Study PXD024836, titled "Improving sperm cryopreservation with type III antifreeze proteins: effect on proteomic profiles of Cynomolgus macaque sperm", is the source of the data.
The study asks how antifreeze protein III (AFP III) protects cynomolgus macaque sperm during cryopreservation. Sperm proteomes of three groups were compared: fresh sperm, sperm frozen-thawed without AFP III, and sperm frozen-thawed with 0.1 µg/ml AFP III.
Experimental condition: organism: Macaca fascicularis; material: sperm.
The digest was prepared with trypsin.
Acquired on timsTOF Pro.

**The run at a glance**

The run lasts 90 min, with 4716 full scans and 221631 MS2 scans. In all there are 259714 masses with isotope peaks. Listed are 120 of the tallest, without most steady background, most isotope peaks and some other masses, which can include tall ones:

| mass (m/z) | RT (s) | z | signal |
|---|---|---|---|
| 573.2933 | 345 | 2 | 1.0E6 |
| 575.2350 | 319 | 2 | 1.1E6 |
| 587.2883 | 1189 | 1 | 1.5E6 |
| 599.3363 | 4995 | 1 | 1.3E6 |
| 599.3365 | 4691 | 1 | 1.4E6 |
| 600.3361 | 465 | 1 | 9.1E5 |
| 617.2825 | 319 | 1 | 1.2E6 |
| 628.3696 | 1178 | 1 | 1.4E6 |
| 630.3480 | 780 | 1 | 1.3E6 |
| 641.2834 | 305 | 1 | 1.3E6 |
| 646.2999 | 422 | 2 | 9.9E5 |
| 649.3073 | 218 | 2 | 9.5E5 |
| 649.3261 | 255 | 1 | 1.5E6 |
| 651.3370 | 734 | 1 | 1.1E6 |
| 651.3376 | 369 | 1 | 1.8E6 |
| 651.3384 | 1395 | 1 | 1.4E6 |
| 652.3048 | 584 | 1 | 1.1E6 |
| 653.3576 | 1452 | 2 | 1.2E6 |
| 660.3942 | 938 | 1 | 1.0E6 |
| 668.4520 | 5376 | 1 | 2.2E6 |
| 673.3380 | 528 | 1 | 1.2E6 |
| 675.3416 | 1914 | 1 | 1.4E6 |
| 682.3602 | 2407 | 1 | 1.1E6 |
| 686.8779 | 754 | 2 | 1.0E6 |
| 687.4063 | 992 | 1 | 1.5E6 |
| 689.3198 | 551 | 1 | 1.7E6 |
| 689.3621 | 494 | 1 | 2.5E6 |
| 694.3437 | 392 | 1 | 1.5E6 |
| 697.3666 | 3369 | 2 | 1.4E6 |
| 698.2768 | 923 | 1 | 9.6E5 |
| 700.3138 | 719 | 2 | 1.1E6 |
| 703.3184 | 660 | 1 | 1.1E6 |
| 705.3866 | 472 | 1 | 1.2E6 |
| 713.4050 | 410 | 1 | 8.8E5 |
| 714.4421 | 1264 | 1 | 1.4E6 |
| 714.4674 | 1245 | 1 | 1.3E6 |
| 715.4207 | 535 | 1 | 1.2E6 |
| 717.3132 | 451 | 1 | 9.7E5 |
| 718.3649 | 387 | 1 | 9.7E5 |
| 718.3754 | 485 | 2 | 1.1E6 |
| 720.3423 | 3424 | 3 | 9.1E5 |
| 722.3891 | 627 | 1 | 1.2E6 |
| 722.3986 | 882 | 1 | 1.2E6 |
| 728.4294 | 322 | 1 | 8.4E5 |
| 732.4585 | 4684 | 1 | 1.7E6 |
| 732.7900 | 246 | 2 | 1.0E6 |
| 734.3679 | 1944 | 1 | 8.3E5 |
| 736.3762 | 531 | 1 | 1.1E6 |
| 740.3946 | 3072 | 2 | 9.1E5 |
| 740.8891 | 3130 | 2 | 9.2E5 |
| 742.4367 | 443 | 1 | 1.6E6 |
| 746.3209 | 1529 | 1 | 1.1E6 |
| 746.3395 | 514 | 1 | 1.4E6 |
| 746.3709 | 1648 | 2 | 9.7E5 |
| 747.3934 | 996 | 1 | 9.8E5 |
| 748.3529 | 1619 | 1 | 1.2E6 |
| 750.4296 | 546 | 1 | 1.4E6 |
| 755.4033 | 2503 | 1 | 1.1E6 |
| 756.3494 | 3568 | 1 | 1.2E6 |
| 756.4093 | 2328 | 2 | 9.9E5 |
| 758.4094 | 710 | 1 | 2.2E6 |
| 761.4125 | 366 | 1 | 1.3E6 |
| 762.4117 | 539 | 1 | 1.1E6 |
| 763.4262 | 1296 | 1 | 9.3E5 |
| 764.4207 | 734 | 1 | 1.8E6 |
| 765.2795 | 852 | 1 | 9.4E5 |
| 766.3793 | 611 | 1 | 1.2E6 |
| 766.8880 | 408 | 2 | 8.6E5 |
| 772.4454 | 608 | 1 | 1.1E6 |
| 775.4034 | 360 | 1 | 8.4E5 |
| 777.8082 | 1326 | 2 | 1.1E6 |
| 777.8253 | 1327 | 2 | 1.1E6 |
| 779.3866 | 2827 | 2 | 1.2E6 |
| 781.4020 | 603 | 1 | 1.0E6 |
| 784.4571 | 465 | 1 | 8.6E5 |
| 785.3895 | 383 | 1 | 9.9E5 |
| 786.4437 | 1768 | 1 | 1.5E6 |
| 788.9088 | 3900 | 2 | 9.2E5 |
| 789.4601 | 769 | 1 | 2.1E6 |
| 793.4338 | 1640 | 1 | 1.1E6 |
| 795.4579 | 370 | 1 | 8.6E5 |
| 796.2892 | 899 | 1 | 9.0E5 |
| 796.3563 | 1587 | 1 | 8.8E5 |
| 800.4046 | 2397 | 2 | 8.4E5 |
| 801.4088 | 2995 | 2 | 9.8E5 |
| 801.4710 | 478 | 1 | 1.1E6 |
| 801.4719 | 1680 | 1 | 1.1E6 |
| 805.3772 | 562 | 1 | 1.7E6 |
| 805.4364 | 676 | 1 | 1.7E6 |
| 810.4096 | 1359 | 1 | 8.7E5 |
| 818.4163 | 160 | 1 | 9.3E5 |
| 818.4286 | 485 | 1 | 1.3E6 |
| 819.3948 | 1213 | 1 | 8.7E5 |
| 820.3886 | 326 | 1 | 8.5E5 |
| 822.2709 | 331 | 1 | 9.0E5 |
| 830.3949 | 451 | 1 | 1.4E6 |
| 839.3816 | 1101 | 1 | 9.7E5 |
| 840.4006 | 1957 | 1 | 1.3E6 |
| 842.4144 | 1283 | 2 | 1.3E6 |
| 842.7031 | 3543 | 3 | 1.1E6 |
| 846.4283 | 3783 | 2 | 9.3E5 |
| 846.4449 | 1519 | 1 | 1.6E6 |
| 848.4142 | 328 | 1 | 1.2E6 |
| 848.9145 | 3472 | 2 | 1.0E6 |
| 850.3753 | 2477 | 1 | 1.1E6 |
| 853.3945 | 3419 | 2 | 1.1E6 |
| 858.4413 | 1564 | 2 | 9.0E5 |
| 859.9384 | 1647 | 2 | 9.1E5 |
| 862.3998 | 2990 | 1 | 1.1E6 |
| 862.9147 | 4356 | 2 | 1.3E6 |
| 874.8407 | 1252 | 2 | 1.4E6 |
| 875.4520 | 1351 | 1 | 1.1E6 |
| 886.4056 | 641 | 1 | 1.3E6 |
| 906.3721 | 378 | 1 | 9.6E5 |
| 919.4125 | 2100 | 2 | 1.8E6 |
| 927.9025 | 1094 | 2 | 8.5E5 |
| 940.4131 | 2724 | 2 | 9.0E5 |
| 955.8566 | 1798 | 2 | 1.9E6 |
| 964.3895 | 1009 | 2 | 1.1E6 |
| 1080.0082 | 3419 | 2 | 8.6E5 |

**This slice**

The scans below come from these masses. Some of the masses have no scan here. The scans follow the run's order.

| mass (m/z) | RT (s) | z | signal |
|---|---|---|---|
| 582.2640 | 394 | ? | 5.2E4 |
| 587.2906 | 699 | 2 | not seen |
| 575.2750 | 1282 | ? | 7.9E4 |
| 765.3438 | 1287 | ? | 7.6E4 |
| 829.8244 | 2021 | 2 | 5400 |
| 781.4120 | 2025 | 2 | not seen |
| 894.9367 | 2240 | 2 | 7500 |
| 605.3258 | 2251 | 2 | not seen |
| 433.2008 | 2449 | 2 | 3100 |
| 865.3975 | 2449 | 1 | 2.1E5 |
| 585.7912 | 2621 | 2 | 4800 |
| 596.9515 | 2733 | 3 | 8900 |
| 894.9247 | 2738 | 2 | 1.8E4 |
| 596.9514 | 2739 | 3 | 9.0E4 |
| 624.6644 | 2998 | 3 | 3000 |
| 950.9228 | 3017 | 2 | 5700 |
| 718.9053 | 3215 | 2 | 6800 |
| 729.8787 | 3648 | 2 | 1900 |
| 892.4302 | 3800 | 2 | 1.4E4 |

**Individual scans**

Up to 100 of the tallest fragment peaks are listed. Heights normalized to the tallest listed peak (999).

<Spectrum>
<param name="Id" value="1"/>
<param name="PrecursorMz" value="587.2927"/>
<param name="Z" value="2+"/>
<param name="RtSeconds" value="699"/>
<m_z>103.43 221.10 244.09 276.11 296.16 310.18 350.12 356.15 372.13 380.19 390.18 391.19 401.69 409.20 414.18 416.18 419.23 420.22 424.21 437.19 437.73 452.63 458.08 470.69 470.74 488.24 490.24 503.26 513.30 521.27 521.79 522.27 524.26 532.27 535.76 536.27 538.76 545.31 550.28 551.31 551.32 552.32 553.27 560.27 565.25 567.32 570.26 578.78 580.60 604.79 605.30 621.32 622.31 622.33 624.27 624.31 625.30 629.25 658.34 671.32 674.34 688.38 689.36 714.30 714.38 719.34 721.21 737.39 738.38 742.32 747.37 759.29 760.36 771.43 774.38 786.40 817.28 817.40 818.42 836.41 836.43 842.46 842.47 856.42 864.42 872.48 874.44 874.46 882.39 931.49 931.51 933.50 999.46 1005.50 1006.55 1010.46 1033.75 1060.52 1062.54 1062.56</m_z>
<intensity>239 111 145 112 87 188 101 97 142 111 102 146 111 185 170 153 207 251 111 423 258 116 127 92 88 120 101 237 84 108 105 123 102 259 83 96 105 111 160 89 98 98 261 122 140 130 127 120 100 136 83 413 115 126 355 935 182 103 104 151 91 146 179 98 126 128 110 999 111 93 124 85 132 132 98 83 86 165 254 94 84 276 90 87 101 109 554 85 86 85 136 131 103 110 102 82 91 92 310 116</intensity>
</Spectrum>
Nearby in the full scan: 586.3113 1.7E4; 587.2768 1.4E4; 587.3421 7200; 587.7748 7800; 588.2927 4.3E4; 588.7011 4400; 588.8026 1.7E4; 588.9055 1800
Putative peptide: PAMHIAYQSR
Est. probability: 99%
Competing matches: none found
Peak labels:
553.27: y4
624.31: y5 +A
737.39: y6 +I
874.46: y7 +H
437.73: y7++
1005.50: y8 +M
538.76: y9++ +A
437.19: b4
550.28: b5 +I
621.32: b6 +A
999.46: b9 +YQS
856.42: y7-H2O
532.27: b5-H2O
409.20: a4
578.78: precursor-NH3++

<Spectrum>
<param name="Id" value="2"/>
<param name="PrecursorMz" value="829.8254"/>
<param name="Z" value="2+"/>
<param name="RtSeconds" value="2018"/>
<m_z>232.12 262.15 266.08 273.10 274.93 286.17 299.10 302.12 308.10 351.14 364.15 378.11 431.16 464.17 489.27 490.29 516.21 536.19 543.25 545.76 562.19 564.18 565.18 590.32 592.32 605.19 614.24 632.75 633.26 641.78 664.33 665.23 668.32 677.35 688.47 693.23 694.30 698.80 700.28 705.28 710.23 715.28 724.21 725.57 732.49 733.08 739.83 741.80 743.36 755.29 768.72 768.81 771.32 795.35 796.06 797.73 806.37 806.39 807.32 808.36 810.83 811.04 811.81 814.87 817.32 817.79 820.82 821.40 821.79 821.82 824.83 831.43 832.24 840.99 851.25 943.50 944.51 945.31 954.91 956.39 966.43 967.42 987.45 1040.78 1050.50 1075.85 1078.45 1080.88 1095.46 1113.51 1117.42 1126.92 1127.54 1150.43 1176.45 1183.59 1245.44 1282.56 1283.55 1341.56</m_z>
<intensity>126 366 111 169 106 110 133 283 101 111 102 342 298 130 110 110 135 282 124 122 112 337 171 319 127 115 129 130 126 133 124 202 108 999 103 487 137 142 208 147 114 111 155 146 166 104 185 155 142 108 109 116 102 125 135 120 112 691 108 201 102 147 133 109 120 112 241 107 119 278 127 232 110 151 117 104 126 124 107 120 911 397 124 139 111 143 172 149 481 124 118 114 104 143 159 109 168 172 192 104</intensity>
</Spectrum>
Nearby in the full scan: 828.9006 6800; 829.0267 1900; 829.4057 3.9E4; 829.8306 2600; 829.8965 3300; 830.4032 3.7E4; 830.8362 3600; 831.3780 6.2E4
Putative peptide: MMDWEC[Carbamidomethyl]ESTNISR
Est. probability: 99%
Competing matches: none found
Peak labels:
262.15: y2 +SR
489.27: y4 +NI
590.32: y5 +T
677.35: y6 +S
806.39: y7 +E
966.43: y8 +C[Carbamidomethyl]
1095.46: y9 +E
698.80: y11++ +DW
378.11: b3 +MMD
564.18: b4 +W
693.23: b5 +E
1078.45: y9-NH3
632.75: y10-NH3++
755.29: y12-H2O++
536.19: a4
820.82: precursor-H2O++
562.19: int(MDWE)
605.19: int(WEC[Carbamidomethyl]E)

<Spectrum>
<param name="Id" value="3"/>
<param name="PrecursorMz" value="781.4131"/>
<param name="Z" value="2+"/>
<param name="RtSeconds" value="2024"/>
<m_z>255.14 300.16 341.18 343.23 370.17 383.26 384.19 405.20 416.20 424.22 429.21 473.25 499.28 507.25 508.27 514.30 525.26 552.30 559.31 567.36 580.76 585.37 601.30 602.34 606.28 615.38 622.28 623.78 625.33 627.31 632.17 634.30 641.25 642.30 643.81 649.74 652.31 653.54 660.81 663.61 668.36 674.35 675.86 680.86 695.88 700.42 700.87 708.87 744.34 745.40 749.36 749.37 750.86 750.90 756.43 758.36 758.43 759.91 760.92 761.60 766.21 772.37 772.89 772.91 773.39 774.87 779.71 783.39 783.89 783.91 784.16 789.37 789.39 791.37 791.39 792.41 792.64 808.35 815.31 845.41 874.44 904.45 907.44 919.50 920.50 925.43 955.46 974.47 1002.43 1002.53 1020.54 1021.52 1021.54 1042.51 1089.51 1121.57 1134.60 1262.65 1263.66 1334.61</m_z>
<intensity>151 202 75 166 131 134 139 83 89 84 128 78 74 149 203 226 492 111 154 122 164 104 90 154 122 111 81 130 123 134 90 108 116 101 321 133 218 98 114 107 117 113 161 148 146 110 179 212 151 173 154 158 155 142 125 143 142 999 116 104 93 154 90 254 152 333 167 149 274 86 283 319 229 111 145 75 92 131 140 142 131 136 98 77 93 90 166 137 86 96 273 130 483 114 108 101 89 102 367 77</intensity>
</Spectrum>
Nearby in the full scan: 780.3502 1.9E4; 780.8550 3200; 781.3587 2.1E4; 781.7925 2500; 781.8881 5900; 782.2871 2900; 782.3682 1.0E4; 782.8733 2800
Putative peptide: no peptide assigned

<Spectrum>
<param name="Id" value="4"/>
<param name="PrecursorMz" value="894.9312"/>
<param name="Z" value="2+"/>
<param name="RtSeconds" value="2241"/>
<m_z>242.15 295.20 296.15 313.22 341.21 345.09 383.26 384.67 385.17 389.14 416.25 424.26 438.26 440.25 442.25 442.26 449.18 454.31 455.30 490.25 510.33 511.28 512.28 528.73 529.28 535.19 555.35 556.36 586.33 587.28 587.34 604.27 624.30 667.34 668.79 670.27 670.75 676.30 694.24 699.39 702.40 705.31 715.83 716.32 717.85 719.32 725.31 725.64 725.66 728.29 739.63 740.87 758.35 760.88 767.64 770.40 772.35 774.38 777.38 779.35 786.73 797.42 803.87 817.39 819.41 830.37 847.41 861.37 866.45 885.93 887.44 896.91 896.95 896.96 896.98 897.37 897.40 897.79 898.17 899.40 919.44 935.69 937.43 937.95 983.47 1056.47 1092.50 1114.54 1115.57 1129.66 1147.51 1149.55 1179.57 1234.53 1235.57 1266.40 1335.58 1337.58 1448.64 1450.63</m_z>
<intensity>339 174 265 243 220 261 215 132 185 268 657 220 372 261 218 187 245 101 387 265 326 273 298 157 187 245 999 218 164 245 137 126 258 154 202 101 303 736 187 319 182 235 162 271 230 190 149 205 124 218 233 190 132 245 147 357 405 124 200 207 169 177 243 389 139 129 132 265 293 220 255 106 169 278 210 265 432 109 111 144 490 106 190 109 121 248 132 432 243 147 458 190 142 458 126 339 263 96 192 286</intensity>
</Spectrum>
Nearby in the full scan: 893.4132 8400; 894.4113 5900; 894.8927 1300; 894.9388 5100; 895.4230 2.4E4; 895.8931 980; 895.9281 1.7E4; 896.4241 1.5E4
Putative peptide: AIGVLTSGGDAQGMN[Deamidated]AAVR
Est. probability: 50%
Competing matches: none found
Peak labels:
416.25: y4
847.41: y8
1147.51: y12
1234.53: y13 +S
1335.58: y14 +T
1448.64: y15 +L
774.38: y16++ +V
242.15: b3 +AIG
341.21: b4 +V
555.35: b6 +LT
699.39: b8 +SG
830.37: y8-NH3
715.83: y15-H2O++
716.32: y15-NH3++
885.93: precursor-H2O++

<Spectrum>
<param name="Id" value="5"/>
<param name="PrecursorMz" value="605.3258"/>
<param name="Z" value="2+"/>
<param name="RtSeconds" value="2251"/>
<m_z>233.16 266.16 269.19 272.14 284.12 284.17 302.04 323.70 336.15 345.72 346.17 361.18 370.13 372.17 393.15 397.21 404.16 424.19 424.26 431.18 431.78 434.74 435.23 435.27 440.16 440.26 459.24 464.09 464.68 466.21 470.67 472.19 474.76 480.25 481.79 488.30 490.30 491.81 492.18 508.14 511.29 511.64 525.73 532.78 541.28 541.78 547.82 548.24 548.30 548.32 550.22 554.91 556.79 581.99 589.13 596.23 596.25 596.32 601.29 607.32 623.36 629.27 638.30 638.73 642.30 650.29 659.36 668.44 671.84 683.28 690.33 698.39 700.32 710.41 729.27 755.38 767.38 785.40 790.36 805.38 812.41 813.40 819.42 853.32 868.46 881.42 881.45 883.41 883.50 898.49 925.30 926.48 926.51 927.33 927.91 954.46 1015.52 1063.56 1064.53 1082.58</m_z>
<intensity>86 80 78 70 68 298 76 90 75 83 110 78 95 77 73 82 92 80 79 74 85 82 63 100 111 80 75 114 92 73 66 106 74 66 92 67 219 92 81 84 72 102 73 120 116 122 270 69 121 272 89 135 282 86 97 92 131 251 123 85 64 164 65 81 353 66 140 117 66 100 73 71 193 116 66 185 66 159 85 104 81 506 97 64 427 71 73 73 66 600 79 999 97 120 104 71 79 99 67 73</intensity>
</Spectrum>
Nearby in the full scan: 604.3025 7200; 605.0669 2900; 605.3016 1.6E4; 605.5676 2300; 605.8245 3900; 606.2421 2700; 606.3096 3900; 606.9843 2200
Putative peptide: DDRIEALLHK
Est. probability: 99%
Competing matches: none found
Peak labels:
284.17: y2 +HK
710.41: y6
490.30: y8++ +RI
547.82: y9++ +D
629.27: b5
700.32: b6 +A
813.40: b7 +L
926.48: b8 +L
1063.56: b9 +H
266.16: y2-H2O
481.79: y8-NH3++
370.13: b3-NH3
683.28: b6-NH3
601.29: a5
785.40: a7
898.49: a8
596.32: precursor-H2O++
548.32: y9++ isotope

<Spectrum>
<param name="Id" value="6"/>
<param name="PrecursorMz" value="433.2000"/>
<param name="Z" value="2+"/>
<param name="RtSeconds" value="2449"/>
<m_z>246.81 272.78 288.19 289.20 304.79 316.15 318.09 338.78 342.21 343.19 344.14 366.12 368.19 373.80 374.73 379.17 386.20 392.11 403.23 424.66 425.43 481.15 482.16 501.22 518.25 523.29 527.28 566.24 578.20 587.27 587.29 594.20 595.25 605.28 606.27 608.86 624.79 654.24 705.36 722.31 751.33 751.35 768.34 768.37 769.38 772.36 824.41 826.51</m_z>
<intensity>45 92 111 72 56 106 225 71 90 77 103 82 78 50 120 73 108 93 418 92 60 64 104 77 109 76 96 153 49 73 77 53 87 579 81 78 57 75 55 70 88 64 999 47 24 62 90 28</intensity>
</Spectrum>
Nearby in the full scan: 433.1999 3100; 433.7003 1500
Putative peptide: PYSDDLR
Est. probability: 99%
Competing matches: none found
Peak labels:
403.23: y3 +DLR
518.25: y4 +D
605.28: y5 +S
768.34: y6 +Y
578.20: b5
386.20: y3-NH3
501.22: y4-NH3
587.27: y5-H2O
751.33: y6-NH3
318.09: int(SDD)
344.14: int(DDL)

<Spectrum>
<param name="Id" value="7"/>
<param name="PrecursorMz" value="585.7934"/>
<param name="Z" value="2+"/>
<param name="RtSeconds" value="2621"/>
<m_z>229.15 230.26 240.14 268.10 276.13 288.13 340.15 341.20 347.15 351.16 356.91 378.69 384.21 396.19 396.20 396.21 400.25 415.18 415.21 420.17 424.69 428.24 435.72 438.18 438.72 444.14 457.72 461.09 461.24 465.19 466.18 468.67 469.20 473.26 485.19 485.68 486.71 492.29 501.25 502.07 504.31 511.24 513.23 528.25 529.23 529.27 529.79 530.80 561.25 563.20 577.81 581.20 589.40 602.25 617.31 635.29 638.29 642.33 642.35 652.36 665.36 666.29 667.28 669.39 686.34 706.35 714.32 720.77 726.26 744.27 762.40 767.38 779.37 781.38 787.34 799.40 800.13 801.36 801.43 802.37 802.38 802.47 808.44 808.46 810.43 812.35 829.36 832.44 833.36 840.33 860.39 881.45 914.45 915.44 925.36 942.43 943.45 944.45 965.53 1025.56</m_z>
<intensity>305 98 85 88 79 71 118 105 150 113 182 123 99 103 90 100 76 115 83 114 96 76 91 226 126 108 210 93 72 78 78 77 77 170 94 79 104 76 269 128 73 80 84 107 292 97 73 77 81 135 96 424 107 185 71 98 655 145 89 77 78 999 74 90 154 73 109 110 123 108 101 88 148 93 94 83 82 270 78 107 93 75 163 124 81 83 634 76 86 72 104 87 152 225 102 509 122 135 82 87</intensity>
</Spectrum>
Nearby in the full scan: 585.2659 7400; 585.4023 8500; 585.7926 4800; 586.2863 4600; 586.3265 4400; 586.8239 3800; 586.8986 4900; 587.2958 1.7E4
Putative peptide: LDYHHYLPL
Est. probability: 85%
Competing matches: none found
Peak labels:
229.15: y2 +PL
642.35: y5 +HYL
529.23: b4
666.29: b5 +H
829.36: b6 +Y
415.18: b6++
942.43: b7 +L
511.24: b8-H2O++
638.29: a5
801.36: a6
438.18: int(YHH)

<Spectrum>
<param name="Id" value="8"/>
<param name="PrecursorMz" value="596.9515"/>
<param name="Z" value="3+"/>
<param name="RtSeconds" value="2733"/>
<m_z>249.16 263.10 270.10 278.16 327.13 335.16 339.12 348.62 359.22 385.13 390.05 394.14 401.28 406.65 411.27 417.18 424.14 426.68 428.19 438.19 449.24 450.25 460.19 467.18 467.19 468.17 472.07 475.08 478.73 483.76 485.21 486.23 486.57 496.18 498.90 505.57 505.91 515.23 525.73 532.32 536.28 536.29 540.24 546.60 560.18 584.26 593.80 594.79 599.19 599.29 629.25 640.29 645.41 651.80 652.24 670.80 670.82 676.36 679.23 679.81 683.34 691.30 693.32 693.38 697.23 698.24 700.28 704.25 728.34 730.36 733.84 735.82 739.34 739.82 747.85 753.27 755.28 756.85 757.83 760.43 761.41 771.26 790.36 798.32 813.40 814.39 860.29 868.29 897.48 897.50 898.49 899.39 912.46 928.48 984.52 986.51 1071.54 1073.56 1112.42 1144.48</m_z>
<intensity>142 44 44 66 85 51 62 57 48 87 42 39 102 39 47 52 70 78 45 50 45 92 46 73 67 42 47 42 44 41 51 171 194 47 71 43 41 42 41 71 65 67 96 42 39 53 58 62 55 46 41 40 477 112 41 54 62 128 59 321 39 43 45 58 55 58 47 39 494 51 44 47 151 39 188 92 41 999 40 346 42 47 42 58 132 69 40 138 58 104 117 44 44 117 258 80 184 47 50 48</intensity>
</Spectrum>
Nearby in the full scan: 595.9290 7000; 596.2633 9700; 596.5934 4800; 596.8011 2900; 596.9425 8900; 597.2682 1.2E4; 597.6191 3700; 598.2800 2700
Putative peptide: YLGPGDDSSHDLMLLR
Est. probability: 99%
Competing matches: none found
Peak labels:
401.28: y3 +LLR
532.32: y4 +M
645.41: y5 +L
760.43: y6 +D
897.48: y7 +H
984.52: y8 +S
1071.54: y9 +S
536.28: y9++
593.80: y10++ +D
679.81: y12++ +GD
728.34: y13++ +P
756.85: y14++ +G
813.40: y15++ +L
483.76: y8-H2O++
670.80: y12-H2O++
747.85: y14-H2O++
700.28: b7-H2O
249.16: a2
385.13: int(PGDD)

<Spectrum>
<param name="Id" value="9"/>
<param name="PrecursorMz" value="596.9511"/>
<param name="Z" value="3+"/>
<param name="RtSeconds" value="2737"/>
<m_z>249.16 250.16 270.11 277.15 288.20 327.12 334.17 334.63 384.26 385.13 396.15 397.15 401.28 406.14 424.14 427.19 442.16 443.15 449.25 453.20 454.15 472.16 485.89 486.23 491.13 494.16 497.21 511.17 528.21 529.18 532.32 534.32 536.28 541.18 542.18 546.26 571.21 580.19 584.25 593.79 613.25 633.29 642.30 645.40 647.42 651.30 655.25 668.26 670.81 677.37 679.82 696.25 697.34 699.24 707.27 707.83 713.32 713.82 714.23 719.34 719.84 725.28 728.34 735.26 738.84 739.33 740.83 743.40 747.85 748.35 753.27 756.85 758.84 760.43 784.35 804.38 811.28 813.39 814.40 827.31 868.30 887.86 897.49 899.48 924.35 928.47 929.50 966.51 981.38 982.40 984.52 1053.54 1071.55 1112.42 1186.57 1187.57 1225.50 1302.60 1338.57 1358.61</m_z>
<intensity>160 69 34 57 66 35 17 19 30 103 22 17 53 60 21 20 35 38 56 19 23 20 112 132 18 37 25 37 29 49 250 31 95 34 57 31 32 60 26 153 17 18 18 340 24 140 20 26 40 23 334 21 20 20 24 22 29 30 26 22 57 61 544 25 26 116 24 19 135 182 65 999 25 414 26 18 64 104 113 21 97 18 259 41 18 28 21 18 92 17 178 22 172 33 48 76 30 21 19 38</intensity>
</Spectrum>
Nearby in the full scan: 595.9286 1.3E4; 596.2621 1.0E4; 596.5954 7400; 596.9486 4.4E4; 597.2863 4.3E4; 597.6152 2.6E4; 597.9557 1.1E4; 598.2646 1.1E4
The same precursor as scan 8 and at about the same time. Shared peaks include that scan's y8, y9, y9++, y10++, y12++, y13++, y14++ and y15++.
Putative peptide: YLGPGDDSSHDLMLLR
Est. probability: 99%
Competing matches: none found
Peak labels:
288.20: y2 +LR
401.28: y3 +L
532.32: y4 +M
645.40: y5 +L
760.43: y6 +D
897.49: y7 +H
449.25: y7++
984.52: y8 +S
1071.55: y9 +S
536.28: y9++
1186.57: y10 +D
593.79: y10++
651.30: y11++ +D
1358.61: y12 +G
679.82: y12++
728.34: y13++ +P
485.89: y13+++
756.85: y14++ +G
813.39: y15++ +L
277.15: b2 +YL
334.17: b3 +G
384.26: y3-NH3
743.40: y6-NH3
966.51: y8-H2O
1053.54: y9-H2O
642.30: y11-H2O++
670.81: y12-H2O++
719.34: y13-H2O++
747.85: y14-H2O++
748.35: y14-NH3++
804.38: y15-H2O++
249.16: a2
327.12: int(GPGD)
385.13: int(PGDD)
472.16: int(PGDDS)
497.21: int(HDLM)
486.23: y13+++ isotope

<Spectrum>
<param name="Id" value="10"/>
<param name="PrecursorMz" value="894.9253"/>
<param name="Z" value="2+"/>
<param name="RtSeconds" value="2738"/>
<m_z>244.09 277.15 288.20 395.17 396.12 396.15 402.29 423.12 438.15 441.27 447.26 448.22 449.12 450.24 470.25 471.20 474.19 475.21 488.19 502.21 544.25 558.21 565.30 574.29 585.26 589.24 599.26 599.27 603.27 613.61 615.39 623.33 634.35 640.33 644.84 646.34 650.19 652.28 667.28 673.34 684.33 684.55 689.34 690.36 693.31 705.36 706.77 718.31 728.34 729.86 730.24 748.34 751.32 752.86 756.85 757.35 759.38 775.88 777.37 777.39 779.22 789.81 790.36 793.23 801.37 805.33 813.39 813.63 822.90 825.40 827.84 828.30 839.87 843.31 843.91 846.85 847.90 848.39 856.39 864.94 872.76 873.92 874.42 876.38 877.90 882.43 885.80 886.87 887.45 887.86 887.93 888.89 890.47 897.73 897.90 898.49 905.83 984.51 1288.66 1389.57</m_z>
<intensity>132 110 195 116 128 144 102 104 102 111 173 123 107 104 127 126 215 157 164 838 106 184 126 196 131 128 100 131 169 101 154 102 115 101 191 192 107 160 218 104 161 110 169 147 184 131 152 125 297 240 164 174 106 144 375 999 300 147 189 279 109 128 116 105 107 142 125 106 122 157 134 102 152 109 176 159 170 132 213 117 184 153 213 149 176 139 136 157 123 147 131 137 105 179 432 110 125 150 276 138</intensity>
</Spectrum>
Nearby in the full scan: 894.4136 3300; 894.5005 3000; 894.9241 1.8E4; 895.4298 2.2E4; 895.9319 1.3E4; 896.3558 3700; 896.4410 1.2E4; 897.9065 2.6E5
Same neutral mass as scan 8, in a different charge state and at about the same time. Recurring here: that scan's y8, y13++, y14++ and y15++.
Putative peptide: YLGPGDDSSHDLMLLR
Est. probability: 90%
Competing matches: none found
Peak labels:
288.20: y2 +LR
984.51: y8
728.34: y13++
756.85: y14++ +G
813.39: y15++ +L
277.15: b2 +YL
603.27: b6
805.33: b8 +DS
751.32: b14++
748.34: y14-NH3++
585.26: b6-H2O

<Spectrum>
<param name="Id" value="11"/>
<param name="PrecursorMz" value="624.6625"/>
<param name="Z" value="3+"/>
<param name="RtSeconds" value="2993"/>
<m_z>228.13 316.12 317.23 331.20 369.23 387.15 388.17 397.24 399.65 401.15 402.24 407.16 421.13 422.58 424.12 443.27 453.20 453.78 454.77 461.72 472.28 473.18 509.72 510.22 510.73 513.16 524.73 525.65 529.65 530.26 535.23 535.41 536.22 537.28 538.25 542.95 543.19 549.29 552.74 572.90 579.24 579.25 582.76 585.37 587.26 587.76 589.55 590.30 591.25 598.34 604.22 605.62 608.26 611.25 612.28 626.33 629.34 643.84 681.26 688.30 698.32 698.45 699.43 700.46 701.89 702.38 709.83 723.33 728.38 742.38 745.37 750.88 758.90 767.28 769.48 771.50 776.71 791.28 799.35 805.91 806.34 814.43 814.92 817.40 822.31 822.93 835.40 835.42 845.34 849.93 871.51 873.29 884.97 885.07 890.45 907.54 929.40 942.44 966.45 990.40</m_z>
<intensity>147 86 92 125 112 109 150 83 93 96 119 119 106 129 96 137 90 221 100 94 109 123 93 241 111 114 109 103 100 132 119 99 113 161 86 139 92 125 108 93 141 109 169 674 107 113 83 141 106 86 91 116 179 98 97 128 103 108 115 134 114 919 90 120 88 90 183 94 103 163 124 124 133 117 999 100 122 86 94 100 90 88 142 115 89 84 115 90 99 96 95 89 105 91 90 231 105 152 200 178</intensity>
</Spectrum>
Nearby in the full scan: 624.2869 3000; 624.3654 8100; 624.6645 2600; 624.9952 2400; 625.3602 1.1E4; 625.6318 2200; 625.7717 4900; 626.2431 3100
Putative peptide: NIQNHDIMHAIISPLR
Est. probability: 99%
Competing matches: none found
Peak labels:
472.28: y4
585.37: y5 +I
698.45: y6 +I
769.48: y7 +A
453.78: y8++ +H
701.89: y12++
758.90: y13++ +N
822.93: y14++ +Q
228.13: b2 +NI
835.40: b7
966.45: b8 +M
587.76: b10++ +HA
814.43: y14-NH3++
453.20: b4-NH3
817.40: b7-H2O
579.25: b10-NH3++

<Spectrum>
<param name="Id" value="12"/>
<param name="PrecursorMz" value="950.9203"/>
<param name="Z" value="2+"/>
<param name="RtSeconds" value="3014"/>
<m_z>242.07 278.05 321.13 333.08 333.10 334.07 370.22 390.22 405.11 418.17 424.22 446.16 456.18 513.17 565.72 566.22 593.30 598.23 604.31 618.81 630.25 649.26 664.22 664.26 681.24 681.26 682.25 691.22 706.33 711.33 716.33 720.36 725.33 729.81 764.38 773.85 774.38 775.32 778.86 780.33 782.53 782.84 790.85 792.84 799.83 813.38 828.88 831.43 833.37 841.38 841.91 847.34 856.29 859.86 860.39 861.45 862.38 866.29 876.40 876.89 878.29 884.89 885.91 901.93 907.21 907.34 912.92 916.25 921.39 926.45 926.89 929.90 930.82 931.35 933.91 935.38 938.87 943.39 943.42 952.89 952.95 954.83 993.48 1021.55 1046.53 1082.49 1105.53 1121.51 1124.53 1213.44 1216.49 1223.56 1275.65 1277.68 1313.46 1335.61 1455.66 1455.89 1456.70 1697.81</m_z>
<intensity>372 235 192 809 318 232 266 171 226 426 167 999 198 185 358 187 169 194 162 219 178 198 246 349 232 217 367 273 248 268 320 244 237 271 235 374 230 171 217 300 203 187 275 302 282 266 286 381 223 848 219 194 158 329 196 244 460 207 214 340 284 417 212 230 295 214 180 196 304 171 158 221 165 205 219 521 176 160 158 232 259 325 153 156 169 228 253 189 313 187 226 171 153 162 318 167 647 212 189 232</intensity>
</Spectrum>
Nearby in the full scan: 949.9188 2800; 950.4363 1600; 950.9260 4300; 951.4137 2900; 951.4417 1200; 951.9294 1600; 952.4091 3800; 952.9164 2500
Putative peptide: DC[Carbamidomethyl]GIPLSHLQVDGGMTSN
Est. probability: 99%
Competing matches: none found
Peak labels:
321.13: y3 +TSN
566.22: y6 +GGM
681.26: y7 +D
780.33: y8 +V
1455.66: y14
813.38: y16++ +GI
333.08: b3 +DC[Carbamidomethyl]G
446.16: b4 +I
993.48: b9
1121.51: b10 +Q
1335.61: b12 +VD
725.33: b14++ +GG
790.85: b15++ +M
841.38: b16++ +T
884.89: b17++ +S
664.22: y7-NH3
862.38: b8-H2O
716.33: b14-H2O++
876.40: b17-NH3++
418.17: a4
876.89: b17-NH3++ isotope

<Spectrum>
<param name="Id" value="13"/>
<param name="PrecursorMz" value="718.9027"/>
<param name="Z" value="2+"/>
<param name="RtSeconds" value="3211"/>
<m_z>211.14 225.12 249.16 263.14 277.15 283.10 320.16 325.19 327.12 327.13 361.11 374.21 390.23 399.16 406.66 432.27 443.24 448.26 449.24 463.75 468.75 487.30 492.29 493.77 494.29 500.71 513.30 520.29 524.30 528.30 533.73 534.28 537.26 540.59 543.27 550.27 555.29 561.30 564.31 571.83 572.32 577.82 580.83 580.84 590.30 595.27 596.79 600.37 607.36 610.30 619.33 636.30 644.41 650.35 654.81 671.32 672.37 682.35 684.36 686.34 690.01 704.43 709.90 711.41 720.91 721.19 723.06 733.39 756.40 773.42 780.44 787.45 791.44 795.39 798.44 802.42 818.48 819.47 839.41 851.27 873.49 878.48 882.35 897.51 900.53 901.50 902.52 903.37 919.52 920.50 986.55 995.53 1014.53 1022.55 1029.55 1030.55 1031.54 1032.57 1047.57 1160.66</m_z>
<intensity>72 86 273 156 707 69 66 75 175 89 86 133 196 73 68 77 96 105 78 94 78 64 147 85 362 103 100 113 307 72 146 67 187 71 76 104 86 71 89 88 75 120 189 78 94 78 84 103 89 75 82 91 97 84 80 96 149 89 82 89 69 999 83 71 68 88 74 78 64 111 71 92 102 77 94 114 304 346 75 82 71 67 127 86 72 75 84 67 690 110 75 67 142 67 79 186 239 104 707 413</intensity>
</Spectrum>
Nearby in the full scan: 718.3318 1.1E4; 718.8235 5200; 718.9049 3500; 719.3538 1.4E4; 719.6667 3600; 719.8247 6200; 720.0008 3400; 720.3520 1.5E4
Putative peptide: YLLQTNPLYLAK
Est. probability: 80%
Competing matches: none found
Peak labels:
494.29: y4
704.43: y6 +PL
818.48: y7 +N
919.52: y8 +T
1047.57: y9 +Q
524.30: y9++
1160.66: y10 +L
580.84: y10++
277.15: b2 +YL
390.23: b3 +L
619.33: b5 +QT
733.39: b6 +N
901.50: y8-H2O
1029.55: y9-H2O
1030.55: y9-NH3
571.83: y10-H2O++
572.32: y10-NH3++
249.16: a2
709.90: precursor-H2O++

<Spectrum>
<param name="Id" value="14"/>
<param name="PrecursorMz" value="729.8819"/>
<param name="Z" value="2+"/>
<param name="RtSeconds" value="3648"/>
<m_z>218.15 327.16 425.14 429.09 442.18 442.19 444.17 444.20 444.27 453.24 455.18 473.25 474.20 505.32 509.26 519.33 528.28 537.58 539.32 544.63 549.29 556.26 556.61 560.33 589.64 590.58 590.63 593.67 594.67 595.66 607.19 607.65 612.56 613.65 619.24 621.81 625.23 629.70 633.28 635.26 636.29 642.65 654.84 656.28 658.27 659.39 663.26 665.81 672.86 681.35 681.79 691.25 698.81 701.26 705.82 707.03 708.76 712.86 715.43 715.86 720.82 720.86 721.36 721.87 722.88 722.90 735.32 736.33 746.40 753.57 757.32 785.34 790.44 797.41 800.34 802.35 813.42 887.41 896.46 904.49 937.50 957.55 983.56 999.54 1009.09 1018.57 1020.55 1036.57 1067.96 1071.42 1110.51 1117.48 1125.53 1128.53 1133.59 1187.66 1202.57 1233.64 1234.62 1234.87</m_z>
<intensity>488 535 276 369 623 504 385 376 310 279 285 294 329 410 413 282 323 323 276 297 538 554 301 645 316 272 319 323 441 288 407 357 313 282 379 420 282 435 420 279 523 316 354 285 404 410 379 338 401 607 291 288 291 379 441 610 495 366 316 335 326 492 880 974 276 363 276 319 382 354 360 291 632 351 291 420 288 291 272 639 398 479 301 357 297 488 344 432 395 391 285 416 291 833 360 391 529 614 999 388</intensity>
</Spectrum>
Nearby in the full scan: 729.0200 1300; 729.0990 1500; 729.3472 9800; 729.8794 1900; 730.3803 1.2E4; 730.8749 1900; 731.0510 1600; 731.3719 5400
Putative peptide: PQTDLNMVTQLAK
Est. probability: 99%
Competing matches: none found
Peak labels:
218.15: y2 +AK
560.33: y5 +TQL
659.39: y6 +V
790.44: y7 +M
904.49: y8 +N
1233.64: y11 +TDL
681.35: y12++ +Q
327.16: b3 +PQT
442.19: b4 +D
1128.53: b10
1110.51: b10-H2O
720.86: precursor-H2O++
721.36: precursor-NH3++
721.87: precursor-NH3++ isotope

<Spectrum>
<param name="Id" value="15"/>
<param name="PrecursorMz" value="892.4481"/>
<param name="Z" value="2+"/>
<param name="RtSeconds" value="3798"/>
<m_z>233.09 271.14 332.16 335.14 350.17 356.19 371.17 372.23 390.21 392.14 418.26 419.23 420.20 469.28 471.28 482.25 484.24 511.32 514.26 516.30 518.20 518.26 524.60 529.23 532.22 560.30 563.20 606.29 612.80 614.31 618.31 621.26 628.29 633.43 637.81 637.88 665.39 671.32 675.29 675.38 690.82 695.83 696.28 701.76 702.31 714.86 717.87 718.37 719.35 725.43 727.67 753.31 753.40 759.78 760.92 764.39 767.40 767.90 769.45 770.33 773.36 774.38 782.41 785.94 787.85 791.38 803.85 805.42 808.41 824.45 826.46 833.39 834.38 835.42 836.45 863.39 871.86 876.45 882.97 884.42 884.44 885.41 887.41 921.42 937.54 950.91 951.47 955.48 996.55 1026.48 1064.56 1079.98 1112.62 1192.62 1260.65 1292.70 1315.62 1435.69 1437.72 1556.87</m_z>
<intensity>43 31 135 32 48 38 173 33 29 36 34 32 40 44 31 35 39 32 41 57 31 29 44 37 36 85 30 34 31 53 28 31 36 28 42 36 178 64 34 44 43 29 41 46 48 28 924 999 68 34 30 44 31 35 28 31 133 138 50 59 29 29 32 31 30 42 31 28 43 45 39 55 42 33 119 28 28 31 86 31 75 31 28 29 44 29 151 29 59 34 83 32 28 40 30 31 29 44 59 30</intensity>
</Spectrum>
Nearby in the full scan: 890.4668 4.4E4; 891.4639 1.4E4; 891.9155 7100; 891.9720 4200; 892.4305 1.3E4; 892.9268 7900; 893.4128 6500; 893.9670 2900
Putative peptide: YSVPLC[Carbamidomethyl]IDGNPVLLSH
Est. probability: 99%
Competing matches: none found
Peak labels:
356.19: y3 +LSH
469.28: y4 +L
665.39: y6 +PV
836.45: y8 +GN
951.47: y9 +D
1064.56: y10 +I
612.80: y11++ +C[Carbamidomethyl]
717.87: y13++ +PL
767.40: y14++ +V
350.17: b3 +YSV
560.30: b5 +PL
1315.62: b12
233.09: b2-H2O
332.16: b3-H2O
371.17: int(PLC[Carbamidomethyl])
718.37: y13++ isotope
767.90: y14++ isotope

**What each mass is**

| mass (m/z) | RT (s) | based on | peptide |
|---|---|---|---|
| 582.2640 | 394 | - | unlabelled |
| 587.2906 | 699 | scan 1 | PAMHIAYQSR |
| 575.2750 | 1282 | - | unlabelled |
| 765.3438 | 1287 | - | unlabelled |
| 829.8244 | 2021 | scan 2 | MMDWEC[Carbamidomethyl]ESTNISR |
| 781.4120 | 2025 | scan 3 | unlabelled |
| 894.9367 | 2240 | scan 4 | AIGVLTSGGDAQGMN[Deamidated]AAVR (only a guess) |
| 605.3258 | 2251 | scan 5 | DDRIEALLHK |
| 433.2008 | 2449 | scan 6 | PYSDDLR |
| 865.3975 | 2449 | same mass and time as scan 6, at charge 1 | PYSDDLR |
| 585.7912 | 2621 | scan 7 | LDYHHYLPL |
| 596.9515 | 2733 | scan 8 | YLGPGDDSSHDLMLLR |
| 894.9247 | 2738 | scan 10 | YLGPGDDSSHDLMLLR |
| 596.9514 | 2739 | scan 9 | YLGPGDDSSHDLMLLR |
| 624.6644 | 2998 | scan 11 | NIQNHDIMHAIISPLR |
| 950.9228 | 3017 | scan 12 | DC[Carbamidomethyl]GIPLSHLQVDGGMTSN |
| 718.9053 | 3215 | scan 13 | YLLQTNPLYLAK (uncertain) |
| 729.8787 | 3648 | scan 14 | PQTDLNMVTQLAK |
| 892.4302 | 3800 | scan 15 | YSVPLC[Carbamidomethyl]IDGNPVLLSH |